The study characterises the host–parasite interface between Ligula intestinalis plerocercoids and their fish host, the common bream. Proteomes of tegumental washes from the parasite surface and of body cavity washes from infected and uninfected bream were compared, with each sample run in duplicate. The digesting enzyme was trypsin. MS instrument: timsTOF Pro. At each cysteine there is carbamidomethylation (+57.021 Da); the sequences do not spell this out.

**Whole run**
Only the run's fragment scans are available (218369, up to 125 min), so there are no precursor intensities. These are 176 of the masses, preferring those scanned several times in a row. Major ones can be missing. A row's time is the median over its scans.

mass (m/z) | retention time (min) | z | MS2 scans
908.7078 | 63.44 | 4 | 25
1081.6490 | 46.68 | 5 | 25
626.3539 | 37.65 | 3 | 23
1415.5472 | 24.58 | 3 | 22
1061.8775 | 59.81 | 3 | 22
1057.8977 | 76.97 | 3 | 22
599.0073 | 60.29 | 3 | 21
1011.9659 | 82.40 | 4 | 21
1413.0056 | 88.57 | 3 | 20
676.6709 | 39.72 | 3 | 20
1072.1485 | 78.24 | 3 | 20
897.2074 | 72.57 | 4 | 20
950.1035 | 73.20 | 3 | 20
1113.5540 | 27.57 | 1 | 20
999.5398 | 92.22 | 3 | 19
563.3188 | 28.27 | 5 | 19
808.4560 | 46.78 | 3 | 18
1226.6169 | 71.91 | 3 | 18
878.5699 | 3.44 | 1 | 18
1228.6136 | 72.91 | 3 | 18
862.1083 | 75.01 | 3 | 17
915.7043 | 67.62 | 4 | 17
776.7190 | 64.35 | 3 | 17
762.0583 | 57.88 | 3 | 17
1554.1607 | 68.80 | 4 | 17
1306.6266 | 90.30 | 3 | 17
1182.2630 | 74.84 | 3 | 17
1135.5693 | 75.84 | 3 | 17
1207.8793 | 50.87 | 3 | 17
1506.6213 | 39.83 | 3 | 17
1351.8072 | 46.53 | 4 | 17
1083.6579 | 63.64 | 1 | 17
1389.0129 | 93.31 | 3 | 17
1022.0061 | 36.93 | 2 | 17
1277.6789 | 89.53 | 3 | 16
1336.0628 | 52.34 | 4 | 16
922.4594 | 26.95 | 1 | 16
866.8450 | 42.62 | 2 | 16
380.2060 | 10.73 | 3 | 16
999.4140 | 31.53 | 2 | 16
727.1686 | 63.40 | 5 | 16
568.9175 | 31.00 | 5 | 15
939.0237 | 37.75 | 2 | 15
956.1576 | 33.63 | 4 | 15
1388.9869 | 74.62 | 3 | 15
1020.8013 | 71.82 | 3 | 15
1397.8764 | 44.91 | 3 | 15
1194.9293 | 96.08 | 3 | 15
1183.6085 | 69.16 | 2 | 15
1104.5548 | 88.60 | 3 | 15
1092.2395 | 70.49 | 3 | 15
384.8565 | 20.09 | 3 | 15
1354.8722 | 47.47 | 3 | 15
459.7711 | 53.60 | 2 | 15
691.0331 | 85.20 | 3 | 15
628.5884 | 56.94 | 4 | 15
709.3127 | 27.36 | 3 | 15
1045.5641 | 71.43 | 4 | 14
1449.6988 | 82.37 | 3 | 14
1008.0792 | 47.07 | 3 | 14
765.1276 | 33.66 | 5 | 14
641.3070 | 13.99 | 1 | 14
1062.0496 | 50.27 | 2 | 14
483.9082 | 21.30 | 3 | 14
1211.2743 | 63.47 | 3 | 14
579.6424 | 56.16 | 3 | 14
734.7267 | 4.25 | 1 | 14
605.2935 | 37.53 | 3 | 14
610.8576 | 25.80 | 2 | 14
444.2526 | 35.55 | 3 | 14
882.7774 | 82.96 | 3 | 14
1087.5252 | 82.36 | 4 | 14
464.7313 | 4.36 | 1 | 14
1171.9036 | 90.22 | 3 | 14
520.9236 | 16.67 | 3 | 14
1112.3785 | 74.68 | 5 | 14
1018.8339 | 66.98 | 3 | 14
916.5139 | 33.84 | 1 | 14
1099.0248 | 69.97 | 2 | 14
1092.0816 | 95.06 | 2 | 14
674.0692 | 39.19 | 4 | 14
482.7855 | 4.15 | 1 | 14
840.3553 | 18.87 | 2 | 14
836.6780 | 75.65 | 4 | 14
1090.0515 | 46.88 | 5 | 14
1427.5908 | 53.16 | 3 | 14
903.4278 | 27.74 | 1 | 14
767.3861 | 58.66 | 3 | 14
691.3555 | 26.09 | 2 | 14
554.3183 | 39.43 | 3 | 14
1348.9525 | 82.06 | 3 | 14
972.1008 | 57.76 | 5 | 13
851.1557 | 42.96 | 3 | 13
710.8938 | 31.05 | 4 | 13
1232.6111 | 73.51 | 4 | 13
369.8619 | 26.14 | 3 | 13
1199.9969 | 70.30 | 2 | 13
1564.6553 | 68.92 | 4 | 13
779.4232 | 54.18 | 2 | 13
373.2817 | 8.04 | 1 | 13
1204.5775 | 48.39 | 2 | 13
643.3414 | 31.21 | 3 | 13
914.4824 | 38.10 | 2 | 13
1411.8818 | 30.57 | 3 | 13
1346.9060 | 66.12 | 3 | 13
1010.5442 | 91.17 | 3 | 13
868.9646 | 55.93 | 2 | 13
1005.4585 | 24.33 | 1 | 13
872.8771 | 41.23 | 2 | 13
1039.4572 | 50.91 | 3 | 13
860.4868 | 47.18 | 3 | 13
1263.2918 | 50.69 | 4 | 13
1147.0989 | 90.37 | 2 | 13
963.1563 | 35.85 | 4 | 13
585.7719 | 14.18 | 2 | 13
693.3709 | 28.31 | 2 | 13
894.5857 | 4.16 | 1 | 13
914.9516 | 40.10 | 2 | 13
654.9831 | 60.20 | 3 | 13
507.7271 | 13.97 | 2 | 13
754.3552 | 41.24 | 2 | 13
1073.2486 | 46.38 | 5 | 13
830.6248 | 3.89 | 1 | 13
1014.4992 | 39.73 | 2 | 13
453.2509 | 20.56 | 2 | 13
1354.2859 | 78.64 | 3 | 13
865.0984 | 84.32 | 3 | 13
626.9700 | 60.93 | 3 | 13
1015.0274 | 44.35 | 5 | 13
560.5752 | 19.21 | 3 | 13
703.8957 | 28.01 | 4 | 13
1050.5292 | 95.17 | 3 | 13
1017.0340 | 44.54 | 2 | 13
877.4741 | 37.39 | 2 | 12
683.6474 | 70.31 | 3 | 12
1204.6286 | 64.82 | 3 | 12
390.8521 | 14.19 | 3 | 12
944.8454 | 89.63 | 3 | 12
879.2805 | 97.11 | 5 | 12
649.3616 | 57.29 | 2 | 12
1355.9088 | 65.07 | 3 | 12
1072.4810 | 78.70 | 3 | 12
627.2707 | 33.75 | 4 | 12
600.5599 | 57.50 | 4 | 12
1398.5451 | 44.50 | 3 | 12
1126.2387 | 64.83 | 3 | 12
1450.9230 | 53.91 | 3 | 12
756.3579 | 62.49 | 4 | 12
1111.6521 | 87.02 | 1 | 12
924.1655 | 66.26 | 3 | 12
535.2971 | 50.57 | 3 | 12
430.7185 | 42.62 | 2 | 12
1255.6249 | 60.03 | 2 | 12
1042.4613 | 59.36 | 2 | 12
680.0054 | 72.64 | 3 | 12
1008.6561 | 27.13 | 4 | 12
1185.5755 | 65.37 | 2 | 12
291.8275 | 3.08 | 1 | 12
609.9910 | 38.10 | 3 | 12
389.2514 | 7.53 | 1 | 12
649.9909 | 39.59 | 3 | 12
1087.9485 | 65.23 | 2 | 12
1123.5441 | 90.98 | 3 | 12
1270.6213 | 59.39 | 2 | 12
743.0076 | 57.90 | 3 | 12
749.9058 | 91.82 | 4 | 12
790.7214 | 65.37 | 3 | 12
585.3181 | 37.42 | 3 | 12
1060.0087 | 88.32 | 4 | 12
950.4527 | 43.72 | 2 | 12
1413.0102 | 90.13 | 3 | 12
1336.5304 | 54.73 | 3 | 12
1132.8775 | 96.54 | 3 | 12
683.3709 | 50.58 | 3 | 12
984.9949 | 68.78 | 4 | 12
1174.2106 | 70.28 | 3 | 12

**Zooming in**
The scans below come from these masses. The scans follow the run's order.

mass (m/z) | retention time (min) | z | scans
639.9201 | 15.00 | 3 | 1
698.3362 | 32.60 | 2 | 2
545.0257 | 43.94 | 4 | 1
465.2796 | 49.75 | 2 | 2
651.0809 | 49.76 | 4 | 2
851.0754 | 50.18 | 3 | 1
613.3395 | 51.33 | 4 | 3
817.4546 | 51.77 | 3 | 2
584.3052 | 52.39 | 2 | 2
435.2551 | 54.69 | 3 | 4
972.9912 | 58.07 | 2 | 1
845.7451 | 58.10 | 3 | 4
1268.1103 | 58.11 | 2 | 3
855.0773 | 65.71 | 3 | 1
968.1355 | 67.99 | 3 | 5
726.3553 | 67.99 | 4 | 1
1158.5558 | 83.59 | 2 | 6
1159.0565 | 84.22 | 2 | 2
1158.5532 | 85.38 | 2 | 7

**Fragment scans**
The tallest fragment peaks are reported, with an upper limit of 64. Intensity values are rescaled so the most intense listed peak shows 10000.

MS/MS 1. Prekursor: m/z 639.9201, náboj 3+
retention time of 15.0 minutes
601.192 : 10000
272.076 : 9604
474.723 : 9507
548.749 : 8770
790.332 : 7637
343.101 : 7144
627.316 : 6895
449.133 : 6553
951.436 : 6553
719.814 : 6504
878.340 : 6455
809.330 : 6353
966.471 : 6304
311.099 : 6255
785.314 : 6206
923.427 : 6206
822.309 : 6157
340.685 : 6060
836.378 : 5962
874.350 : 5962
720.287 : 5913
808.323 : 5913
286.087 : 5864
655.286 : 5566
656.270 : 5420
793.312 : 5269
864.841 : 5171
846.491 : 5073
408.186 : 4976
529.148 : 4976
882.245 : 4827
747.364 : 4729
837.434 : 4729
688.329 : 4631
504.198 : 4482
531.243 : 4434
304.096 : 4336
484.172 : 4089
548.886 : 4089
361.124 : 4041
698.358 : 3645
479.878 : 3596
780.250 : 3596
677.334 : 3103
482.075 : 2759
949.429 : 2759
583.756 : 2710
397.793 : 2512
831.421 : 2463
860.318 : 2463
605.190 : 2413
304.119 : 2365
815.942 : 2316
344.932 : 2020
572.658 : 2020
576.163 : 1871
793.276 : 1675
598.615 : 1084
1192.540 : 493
Ranked matches: unidentified

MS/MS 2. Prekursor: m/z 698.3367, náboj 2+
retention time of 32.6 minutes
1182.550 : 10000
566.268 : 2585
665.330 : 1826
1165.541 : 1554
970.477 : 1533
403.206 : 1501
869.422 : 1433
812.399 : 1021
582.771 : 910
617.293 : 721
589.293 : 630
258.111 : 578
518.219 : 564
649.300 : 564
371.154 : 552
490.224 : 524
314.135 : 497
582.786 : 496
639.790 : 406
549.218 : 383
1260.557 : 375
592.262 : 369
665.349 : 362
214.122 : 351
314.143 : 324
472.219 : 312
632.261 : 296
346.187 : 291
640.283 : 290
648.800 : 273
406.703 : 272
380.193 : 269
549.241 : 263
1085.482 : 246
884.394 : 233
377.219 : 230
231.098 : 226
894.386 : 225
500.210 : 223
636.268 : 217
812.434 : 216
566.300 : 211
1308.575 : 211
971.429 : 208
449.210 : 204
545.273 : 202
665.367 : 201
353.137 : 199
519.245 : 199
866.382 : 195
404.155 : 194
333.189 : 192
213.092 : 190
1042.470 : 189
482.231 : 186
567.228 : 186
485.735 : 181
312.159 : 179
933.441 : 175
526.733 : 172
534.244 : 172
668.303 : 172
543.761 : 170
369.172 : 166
Ranked matches: {"VNPDTGFVYGGNR": "confident"}
Marked peaks: y11 1182.550; y5 566.268; y6 665.330; y11-NH3 1165.541; y9 970.477; y4 403.206; y8 869.422; y7 812.399; y11-H2O++ 582.771; PDTGFV internal 617.293; PDTGF internal 518.219; PDTG internal 371.154; PDT internal 314.135; y12-H2O++ 639.790; b2 214.122; y3 346.187; y12-NH3++ 640.283; y12++ 648.800; y7++ 406.703; y5-NH3 549.241; y10 1085.482; y9++ 485.735; y10-H2O++ 534.244

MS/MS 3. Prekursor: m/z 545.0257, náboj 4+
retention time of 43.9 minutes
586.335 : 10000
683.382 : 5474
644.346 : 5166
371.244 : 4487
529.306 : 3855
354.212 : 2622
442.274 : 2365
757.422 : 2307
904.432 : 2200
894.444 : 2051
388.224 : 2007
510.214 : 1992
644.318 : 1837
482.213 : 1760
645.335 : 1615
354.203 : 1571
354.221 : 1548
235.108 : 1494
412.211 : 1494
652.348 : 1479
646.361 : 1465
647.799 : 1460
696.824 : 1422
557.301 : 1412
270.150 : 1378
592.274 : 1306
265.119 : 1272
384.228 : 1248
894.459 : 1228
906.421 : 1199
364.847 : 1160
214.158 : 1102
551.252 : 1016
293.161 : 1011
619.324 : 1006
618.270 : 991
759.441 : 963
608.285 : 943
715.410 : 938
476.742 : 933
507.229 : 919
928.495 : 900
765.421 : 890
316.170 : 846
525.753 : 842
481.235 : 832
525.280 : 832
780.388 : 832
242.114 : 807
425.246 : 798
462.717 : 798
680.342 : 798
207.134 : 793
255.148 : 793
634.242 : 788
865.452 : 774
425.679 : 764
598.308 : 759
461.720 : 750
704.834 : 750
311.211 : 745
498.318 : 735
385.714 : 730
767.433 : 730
Ranked matches: not identified

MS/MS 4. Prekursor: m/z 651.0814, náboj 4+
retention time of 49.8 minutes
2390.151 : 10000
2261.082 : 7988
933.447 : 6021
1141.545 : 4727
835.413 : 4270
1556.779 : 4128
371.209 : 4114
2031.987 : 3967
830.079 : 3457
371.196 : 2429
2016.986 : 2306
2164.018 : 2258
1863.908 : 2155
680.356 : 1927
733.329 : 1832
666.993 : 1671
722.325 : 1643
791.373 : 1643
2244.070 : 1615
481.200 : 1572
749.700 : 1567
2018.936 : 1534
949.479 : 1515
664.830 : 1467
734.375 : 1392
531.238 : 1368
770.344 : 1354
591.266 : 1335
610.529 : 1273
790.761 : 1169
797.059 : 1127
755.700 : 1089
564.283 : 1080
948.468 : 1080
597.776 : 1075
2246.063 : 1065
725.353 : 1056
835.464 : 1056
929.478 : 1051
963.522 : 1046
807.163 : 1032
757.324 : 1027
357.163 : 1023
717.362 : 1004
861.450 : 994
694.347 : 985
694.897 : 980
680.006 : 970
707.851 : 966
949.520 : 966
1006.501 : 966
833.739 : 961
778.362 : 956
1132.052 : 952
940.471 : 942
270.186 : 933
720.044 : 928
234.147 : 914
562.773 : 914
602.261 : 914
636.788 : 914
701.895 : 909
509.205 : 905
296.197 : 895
Ranked matches: {"IVGAPMHDLLLWNHATVTTCHSK": "confident"}
Marked peaks: y19 2261.082; y8 933.447; y10 1141.545; y3 371.209; y22+++ 830.079; y18 2164.018; y6 733.329; y19-NH3 2244.070; y4 531.238; y21+++ 797.059; y16++ 948.468; GAPM internal 357.163; b3 270.186; y2 234.147

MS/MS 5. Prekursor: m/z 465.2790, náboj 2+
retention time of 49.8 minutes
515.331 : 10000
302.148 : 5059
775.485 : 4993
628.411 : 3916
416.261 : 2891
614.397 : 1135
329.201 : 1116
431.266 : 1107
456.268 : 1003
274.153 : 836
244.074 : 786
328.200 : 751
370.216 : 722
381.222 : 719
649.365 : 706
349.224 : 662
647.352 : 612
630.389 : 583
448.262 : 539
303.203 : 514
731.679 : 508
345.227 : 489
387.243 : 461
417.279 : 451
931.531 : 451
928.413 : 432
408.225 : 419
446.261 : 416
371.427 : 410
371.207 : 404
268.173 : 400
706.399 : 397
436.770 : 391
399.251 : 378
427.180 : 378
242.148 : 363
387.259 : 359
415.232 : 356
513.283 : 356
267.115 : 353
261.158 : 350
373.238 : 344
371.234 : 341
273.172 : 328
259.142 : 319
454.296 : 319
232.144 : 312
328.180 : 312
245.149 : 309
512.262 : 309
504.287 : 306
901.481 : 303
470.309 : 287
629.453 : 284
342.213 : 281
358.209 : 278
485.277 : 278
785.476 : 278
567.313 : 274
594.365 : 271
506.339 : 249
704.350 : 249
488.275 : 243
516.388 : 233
Ranked matches: {"GPFLVALGR": "confident"}
Marked peaks: y5 515.331; b3 302.148; y7 775.485; y6 628.411; y4 416.261; FLVA internal 431.266; a3 274.153; y3-NH3 328.200; y3 345.227; y8++ 436.770; ALG internal 242.148; b4 415.232; FL internal 261.158; y2 232.144

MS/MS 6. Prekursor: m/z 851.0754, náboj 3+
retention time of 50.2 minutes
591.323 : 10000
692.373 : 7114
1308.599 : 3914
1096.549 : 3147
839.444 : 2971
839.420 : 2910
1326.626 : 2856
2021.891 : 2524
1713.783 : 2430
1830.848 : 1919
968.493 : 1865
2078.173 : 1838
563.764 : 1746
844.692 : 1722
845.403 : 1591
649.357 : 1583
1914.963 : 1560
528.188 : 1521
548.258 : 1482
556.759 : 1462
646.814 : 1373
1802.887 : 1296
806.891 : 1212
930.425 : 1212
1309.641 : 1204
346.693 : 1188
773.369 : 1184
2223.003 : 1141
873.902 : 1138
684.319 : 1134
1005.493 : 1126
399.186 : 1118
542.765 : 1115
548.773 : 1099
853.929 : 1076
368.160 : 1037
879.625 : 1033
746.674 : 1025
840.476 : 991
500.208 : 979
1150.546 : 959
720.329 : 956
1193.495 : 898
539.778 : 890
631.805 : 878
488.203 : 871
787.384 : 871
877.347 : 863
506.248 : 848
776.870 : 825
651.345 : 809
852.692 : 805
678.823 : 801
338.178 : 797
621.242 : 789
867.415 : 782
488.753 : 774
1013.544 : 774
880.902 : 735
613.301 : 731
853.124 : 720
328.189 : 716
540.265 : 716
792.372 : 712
Ranked matches: {"VDM[Oxidation]TGEVHNLITEQEFTPGVYR": "probable"}
Marked peaks: y5 591.323; y6 692.373; y11-H2O 1308.599; y9 1096.549; y7 839.444; b12 1326.626; y8 968.493; p-NH3+++ 845.403; b10++ 556.759; b16++ 930.425; y6++ 346.693; b7-CH4SO 684.319; b4-CH4SO 399.186; y9++ 548.773; b9++ 500.208; y9-H2O++ 539.778; y2 338.178; b11++ 613.301; y9-NH3++ 540.265; b14++ 792.372

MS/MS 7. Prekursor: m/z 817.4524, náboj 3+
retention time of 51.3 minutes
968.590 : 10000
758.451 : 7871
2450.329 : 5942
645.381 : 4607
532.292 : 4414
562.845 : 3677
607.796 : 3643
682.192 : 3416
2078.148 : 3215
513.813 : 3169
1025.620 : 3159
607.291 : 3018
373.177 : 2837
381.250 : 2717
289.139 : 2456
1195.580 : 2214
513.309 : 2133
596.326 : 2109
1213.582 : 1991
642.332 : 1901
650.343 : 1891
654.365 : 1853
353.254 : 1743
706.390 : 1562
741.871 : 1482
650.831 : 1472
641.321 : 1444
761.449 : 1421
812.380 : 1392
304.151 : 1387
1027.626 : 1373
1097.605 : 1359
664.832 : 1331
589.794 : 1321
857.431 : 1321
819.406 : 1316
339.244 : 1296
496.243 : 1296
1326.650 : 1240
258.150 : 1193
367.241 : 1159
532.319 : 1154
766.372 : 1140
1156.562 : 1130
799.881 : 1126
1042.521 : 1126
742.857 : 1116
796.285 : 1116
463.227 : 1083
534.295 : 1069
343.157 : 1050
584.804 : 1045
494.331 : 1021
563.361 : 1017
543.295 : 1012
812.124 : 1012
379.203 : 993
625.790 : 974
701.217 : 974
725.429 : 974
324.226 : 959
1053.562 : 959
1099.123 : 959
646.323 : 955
Ranked matches: {"SAVDPIRDTNSGLVGPLLICKPK": "probable"}
Marked peaks: y8 968.590; y6 758.451; p 2450.329; y5 645.381; y4 532.292; y10++ 562.845; b12++ isotope 607.796; y19 2078.148; y9 1025.620; b12++ 607.291; b4 373.177; GPLL internal 381.250; b12-H2O 1195.580; y9++ 513.309; b12 1213.582; b15++ 741.871; b13 1326.650; PIR internal 367.241; b11 1156.562; PLL internal 324.226

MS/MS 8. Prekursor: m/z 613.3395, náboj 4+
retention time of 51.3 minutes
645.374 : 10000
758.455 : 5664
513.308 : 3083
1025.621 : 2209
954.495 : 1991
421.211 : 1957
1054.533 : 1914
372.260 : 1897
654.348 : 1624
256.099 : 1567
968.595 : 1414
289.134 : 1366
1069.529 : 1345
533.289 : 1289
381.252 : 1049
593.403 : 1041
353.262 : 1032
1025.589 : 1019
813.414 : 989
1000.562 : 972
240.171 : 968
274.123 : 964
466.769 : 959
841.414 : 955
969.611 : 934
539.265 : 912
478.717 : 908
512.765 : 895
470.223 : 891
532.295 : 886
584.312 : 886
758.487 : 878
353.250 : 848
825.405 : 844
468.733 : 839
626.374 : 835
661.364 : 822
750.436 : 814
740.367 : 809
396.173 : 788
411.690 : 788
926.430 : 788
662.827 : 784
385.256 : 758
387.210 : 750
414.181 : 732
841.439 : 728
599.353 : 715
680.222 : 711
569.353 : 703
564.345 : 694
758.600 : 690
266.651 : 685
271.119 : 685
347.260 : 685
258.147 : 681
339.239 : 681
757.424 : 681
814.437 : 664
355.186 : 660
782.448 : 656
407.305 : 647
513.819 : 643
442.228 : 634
The same neutral mass as scan 7, in a different charge state and at about the same time. Recurring here: that scan's y4, y5, y6, y8, y9 and y9++.
Ranked matches: {"SAVDPIRDTNSGLVGPLLICKPK": "probable"}
Marked peaks: y5 645.374; y6 758.455; y9++ 513.308; y9 1025.621; y3 372.260; y8 968.595; b10 1069.529; GPLL internal 381.252; b5 470.223; y4 532.295; y4++ 266.651; b3 258.147; a5 442.228

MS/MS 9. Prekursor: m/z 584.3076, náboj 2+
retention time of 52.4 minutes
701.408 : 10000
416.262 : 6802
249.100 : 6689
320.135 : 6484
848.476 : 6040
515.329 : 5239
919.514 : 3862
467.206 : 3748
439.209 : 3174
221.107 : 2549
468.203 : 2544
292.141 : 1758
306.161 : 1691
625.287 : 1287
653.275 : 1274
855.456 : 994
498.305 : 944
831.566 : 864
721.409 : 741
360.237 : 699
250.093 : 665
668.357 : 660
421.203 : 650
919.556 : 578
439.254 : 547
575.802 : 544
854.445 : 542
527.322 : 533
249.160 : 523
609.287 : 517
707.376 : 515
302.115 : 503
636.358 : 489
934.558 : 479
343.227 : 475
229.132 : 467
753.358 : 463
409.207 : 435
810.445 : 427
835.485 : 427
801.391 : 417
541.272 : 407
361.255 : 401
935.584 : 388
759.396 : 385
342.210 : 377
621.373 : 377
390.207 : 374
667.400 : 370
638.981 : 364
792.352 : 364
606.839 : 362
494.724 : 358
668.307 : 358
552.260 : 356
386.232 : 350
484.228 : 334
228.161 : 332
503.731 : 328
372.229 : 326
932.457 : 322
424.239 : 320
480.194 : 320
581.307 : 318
Ranked matches: {"[Gln->pyro-Glu]-QHAFWVGLAR": "confident"}
Marked peaks: y6 701.408; y4 416.262; b2 249.100; b3 320.135; y7 848.476; y5 515.329; y8 919.514; b4 467.206; a4 439.209; a2 221.107; a3 292.141; a5 625.287; b5 653.275; y5-NH3 498.305; y2-NH3 229.132; y3-NH3 342.210; b7-NH3 792.352

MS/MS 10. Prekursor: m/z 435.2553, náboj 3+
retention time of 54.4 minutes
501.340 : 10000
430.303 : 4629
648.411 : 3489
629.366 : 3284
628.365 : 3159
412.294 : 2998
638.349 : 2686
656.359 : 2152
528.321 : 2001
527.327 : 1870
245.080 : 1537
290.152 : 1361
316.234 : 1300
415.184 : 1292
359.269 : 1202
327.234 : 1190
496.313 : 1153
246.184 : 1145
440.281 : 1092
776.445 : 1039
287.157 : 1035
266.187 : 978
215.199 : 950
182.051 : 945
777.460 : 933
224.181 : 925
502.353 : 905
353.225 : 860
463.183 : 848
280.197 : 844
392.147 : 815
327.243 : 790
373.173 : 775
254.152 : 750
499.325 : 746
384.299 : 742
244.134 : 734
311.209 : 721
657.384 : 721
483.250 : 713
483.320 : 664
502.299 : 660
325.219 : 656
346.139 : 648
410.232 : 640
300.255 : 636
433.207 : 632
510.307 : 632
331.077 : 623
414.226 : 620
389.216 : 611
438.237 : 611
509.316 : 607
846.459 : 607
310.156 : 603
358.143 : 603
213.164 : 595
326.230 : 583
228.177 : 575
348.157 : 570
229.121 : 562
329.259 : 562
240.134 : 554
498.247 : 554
Ranked matches: {"KIGIDEFAALVK": "confident"}
Marked peaks: y5 501.340; y4 430.303; y6 648.411; b4 412.294; b6-H2O 638.349; b6 656.359; b5 527.327; DE internal 245.080; FAA internal 290.152; GIDE internal 415.184; y3 359.269; y2 246.184; y7 777.460; b2-H2O 224.181; DEFA internal 463.183; DEF internal 392.147; a5 499.325; a4 384.299; y8-NH3++ 438.237; b5-H2O 509.316; EFA internal 348.157; ID internal 229.121

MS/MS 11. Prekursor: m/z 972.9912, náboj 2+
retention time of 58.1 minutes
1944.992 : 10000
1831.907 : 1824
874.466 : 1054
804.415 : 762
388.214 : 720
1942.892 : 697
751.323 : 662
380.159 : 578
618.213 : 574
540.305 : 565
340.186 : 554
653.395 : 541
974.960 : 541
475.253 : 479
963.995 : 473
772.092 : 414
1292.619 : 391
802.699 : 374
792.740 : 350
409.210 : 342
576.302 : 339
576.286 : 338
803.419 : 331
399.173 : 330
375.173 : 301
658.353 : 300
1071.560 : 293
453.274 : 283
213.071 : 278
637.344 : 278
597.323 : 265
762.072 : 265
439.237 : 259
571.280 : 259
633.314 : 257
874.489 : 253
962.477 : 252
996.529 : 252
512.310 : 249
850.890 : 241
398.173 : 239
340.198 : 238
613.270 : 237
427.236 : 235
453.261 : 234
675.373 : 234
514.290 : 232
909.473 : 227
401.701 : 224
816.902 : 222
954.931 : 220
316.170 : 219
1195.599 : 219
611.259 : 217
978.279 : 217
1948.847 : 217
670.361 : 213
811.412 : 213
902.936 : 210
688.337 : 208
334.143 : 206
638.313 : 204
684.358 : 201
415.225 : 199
Ranked matches: {"IPEISIADMTAQVTSPSGK": "confident"}
Marked peaks: p 1944.992; y18 1831.907; y9 874.466; y4 388.214; b5 540.305; b3 340.186; b6 653.395; y5 475.253; p-H2O++ 963.995; y13 1292.619; y6 576.302; y8 803.419; y7-NH3 658.353; b10 1071.560; b4 453.274; a5 512.310; y7 675.373

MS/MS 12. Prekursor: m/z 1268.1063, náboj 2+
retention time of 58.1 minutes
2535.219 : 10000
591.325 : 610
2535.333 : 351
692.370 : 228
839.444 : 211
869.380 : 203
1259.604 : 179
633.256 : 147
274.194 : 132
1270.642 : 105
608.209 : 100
Relative to scan 6, this peptide measures about 16.01 Da lighter. Recurring here: scan 6's y5, y6 and y7.
Ranked matches: {"VDMTGEVHNLITEQEFTPGVYR": "possible"}
Marked peaks: p 2535.219; y5 591.325; y6 692.370; y7 839.444; b8 869.380; p-NH3++ 1259.604; b6 633.256

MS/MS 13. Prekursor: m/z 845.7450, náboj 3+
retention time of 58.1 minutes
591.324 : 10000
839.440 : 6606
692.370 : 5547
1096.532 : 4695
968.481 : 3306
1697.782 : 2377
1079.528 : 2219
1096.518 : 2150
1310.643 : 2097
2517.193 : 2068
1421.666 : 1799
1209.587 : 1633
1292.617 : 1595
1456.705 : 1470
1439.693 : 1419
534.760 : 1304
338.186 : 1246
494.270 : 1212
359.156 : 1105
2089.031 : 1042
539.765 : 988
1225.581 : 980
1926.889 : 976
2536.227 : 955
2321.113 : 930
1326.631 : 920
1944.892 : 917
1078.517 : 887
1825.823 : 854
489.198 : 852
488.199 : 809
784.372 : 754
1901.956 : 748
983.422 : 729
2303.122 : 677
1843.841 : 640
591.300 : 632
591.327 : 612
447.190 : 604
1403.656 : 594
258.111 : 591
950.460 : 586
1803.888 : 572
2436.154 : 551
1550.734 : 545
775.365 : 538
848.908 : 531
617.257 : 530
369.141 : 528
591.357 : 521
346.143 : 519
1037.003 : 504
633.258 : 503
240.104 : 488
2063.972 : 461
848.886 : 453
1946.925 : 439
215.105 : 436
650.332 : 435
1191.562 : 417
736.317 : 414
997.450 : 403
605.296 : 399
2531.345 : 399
Relative to scan 6, this peptide measures about 15.99 Da lighter. Shared peaks include that scan's y2, y5, y6, y7, y8 and y9. Moved by the same mass, divided by the ion's charge: scan 6's b11++ to 605.296, b12 to 1310.643, b14++ to 784.372.
Ranked matches: {"VDMTGEVHNLITEQEFTPGVYR": "confident"}
Marked peaks: y5 591.324; y7 839.440; y6 692.370; y9 1096.532; y8 968.481; b10 1096.518; b12 1310.643; b13-H2O 1421.666; b11 1209.587; b12-H2O 1292.617; b13 1439.693; y2 338.186; y4 494.270; TEQ internal 359.156; y18 2089.031; y9-H2O++ 539.765; y10 1225.581; b17-H2O 1926.889; y20 2321.113; y11 1326.631; b17 1944.892; b16-H2O 1825.823; TEQE internal 488.199; b14++ 784.372; b9 983.422; y20-H2O 2303.122; b16 1843.841; b4 447.190; y8-H2O 950.460; y15 1803.888; y21 2436.154; b14-H2O++ 775.365; b3 346.143; b6 633.258; b15++ 848.886; b2 215.105; b11++ 605.296

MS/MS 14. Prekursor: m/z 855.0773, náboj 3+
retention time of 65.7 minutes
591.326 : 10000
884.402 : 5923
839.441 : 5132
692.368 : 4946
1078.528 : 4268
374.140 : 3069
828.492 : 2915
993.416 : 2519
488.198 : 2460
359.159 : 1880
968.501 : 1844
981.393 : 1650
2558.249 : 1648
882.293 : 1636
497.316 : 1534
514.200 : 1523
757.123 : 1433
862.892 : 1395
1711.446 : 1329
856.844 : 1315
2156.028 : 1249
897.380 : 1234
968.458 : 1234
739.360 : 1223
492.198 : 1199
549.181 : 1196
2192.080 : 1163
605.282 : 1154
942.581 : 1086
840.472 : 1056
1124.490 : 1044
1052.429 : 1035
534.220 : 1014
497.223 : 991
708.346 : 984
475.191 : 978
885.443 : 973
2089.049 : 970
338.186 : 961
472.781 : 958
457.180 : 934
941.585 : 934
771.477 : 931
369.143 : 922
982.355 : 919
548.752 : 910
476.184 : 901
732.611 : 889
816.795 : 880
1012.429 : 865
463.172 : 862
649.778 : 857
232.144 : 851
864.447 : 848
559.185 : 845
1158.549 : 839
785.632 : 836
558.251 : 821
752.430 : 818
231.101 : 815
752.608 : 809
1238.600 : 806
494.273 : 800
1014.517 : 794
Ranked matches: {"[Formyl]-VDMTGEVHNLITEQEFTPGVYR": "possible"}
Marked peaks: y5 591.326; y7 839.441; y6 692.368; y9-H2O 1078.528; b3 374.140; b9-H2O 993.416; TEQE internal 488.198; TEQ internal 359.159; y8 968.501; b5-H2O 514.200; b15++ 862.892; b8 897.380; b10 1124.490; EQEF internal 534.220; b4 475.191; y18 2089.049; y2 338.186; b4-H2O 457.180; y4 494.273

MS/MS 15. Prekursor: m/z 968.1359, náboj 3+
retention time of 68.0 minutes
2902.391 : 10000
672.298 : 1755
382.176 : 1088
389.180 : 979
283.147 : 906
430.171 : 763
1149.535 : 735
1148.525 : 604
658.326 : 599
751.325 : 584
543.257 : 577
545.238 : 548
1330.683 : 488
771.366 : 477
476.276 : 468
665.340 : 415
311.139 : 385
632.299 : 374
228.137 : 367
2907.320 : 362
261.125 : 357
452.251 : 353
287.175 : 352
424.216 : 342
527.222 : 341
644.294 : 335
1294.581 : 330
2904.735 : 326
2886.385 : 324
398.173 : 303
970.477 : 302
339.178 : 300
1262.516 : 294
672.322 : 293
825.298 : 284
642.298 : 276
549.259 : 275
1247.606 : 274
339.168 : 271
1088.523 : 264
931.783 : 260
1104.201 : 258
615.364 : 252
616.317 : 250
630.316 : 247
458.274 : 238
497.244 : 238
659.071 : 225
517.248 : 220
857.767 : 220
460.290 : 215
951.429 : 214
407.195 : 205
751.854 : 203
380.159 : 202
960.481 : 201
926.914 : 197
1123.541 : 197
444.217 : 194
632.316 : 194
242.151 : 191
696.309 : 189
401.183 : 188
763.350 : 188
Ranked matches: {"[Formyl]-AFAGILKDEDVAAALKDCAAADSFNYK": "unlikely"}
Marked peaks: p 2902.391; y5 658.326; b13++ 665.340; y3 424.216; b10 1088.523; y3-NH3 407.195; y13++ 751.854

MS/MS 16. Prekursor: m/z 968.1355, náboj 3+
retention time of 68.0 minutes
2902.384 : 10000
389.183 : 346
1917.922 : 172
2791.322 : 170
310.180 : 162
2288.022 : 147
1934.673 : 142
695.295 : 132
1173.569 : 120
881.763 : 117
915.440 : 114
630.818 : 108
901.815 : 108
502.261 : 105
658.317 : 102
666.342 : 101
Ranked matches: unidentified

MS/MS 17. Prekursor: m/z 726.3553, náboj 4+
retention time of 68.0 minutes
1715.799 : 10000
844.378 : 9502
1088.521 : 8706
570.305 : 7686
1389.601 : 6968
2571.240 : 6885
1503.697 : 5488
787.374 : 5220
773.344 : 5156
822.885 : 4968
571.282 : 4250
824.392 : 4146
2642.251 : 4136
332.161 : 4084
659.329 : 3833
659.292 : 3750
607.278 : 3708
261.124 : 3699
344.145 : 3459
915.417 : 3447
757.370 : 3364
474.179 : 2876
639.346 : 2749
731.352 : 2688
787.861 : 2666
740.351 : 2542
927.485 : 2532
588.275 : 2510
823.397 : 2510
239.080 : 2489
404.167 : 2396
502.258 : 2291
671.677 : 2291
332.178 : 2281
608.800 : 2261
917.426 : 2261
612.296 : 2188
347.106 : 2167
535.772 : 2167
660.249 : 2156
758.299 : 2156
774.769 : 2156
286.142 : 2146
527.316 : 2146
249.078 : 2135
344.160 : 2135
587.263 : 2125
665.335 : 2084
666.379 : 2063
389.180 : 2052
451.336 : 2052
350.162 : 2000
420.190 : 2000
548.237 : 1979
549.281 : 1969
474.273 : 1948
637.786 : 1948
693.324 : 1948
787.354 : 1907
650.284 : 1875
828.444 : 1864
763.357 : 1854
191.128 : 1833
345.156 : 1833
Ranked matches: no confident match

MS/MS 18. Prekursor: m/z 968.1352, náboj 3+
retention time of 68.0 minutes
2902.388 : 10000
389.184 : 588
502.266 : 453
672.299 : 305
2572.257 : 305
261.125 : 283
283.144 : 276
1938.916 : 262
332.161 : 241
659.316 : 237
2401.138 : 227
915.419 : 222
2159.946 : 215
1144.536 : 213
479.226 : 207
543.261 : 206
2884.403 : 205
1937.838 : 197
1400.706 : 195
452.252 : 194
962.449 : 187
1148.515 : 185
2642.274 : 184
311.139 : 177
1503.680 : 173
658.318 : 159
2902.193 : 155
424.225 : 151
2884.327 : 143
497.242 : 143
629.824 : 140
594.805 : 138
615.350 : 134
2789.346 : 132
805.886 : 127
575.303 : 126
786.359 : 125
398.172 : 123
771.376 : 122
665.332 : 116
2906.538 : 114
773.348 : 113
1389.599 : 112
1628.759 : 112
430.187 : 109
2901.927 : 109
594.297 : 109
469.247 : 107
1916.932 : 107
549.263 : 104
Ranked matches: {"[Formyl]-AFAGILKDEDVAAALKDCAAADSFNYK": "unlikely"}
Marked peaks: p 2902.388; y8 915.419; b14 1400.706; p-NH3+++ 962.449; y5 658.318; y3 424.225; b12++ 629.824; b13++ 665.332; y6 773.348; y12 1389.599; b11++ 594.297; b18 1916.932

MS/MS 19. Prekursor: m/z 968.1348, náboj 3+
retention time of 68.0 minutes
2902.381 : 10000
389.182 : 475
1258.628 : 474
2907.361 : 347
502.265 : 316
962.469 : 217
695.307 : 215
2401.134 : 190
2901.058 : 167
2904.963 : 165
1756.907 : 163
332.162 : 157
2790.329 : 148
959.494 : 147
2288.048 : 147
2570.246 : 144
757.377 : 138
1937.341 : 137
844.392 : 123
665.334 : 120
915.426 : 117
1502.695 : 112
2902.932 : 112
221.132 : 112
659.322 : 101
Ranked matches: {"[Formyl]-AFAGILKDEDVAAALKDCAAADSFNYK": "possible"}
Marked peaks: p 2902.381; b12 1258.628; p-NH3+++ 962.469; y12++ 695.307; b17 1756.907; y7 844.392; b13++ 665.334; y8 915.426; y13 1502.695

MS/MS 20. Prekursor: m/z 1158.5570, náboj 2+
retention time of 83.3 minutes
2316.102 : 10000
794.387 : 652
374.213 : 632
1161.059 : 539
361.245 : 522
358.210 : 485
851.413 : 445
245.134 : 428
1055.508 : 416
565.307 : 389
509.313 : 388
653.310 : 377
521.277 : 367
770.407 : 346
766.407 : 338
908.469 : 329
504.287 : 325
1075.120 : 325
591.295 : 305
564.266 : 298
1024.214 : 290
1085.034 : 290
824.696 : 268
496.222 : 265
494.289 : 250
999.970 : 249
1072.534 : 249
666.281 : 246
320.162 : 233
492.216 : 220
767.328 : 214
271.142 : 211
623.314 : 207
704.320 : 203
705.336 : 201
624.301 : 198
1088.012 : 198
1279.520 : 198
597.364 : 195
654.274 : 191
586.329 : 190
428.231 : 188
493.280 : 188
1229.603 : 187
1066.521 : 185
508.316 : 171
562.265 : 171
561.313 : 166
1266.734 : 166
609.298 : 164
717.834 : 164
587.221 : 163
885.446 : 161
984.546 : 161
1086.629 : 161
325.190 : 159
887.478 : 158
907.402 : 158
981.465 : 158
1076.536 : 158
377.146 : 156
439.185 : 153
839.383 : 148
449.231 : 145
Ranked matches: {"FPLYCLGFGYDVNFDFLTK": "probable"}
Marked peaks: p 2316.102; b6 794.387; y3 361.245; b3 358.210; b7 851.413; b9 1055.508; b4 521.277; y6 770.407; y18++ 1085.034; a4 493.280; y4 508.316

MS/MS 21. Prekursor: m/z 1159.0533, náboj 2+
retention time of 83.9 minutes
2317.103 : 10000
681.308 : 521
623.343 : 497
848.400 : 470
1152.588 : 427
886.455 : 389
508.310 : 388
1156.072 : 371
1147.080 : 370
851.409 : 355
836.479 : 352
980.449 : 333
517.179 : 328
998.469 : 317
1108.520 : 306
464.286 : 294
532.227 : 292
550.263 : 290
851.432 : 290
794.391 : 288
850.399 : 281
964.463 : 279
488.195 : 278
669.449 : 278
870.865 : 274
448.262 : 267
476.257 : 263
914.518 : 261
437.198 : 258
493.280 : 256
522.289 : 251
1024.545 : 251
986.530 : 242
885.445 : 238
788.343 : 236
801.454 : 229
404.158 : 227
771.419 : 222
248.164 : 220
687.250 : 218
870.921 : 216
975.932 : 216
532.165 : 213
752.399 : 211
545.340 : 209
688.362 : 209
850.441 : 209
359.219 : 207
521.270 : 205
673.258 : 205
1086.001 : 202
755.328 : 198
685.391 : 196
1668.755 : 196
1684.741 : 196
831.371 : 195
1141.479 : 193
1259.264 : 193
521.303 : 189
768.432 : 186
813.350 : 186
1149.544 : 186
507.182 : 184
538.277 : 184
Relative to scan 20, this peptide measures about 0.99 Da heavier. Shared peaks include scan 20's b4, b6, b7 and y4.
Ranked matches: {"FPLYCLGFGYDVN[Deamidated]FDFLTK": "likely", "FPLYCLGFGYDVNFDFLTK at M+1": "unlikely"}
Marked peaks, assuming the first: p 2317.103; b5 681.308; y5 623.343; y4 508.310; b7 851.409; y16++ 980.449; b8 998.469; y9++ 550.263; b6 794.391; a4 493.280; y7 885.445; y2 248.164; y6-H2O 752.399; b4 521.270

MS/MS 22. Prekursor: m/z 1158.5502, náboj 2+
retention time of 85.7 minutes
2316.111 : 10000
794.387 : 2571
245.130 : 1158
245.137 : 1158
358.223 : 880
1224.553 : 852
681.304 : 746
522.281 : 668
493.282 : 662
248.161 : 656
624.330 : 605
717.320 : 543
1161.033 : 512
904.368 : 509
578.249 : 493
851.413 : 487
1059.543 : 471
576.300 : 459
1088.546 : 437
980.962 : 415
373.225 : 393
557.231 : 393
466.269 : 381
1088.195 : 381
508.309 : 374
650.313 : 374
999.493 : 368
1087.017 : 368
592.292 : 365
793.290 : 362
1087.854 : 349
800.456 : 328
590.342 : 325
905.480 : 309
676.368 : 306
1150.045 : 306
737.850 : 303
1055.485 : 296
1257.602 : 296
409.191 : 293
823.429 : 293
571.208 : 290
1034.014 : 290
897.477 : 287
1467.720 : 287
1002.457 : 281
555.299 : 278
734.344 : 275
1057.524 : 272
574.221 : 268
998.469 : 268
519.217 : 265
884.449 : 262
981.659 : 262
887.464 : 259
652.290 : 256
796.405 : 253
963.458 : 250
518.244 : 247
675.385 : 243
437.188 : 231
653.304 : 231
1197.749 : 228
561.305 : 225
Same precursor as scan 20, but 2 min later. The peaks in common include that scan's b6, b7, b9 and y4.
Ranked matches: {"FPLYCLGFGYDVNFDFLTK": "confident"}
Marked peaks: p 2316.111; b6 794.387; b2 245.130; b5 681.304; y2 248.161; b7 851.413; y4 508.309; p-NH3++ 1150.045; b9 1055.485; b8 998.469; y7 884.449

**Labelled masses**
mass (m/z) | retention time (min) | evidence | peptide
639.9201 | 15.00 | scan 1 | unassigned
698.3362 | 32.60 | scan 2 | VNPDTGFVYGGNR
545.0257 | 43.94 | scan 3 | unassigned
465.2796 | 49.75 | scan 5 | GPFLVALGR
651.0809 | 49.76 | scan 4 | IVGAPMHDLLLWNHATVTTCHSK
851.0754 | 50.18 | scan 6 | VDM[Oxidation]TGEVHNLITEQEFTPGVYR
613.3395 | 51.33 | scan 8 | SAVDPIRDTNSGLVGPLLICKPK
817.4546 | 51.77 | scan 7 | SAVDPIRDTNSGLVGPLLICKPK
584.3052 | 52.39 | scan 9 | [Gln->pyro-Glu]-QHAFWVGLAR
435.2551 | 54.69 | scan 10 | KIGIDEFAALVK
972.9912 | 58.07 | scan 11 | IPEISIADMTAQVTSPSGK
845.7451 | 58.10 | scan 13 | VDMTGEVHNLITEQEFTPGVYR
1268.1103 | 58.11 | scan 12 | VDMTGEVHNLITEQEFTPGVYR (uncertain)
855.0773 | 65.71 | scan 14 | [Formyl]-VDMTGEVHNLITEQEFTPGVYR (only a guess)
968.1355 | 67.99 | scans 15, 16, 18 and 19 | [Formyl]-AFAGILKDEDVAAALKDCAAADSFNYK (only a guess)
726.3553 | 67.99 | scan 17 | unassigned
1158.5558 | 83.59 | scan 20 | FPLYCLGFGYDVNFDFLTK
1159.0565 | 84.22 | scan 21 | FPLYCLGFGYDVN[Deamidated]FDFLTK (uncertain)
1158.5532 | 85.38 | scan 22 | FPLYCLGFGYDVNFDFLTK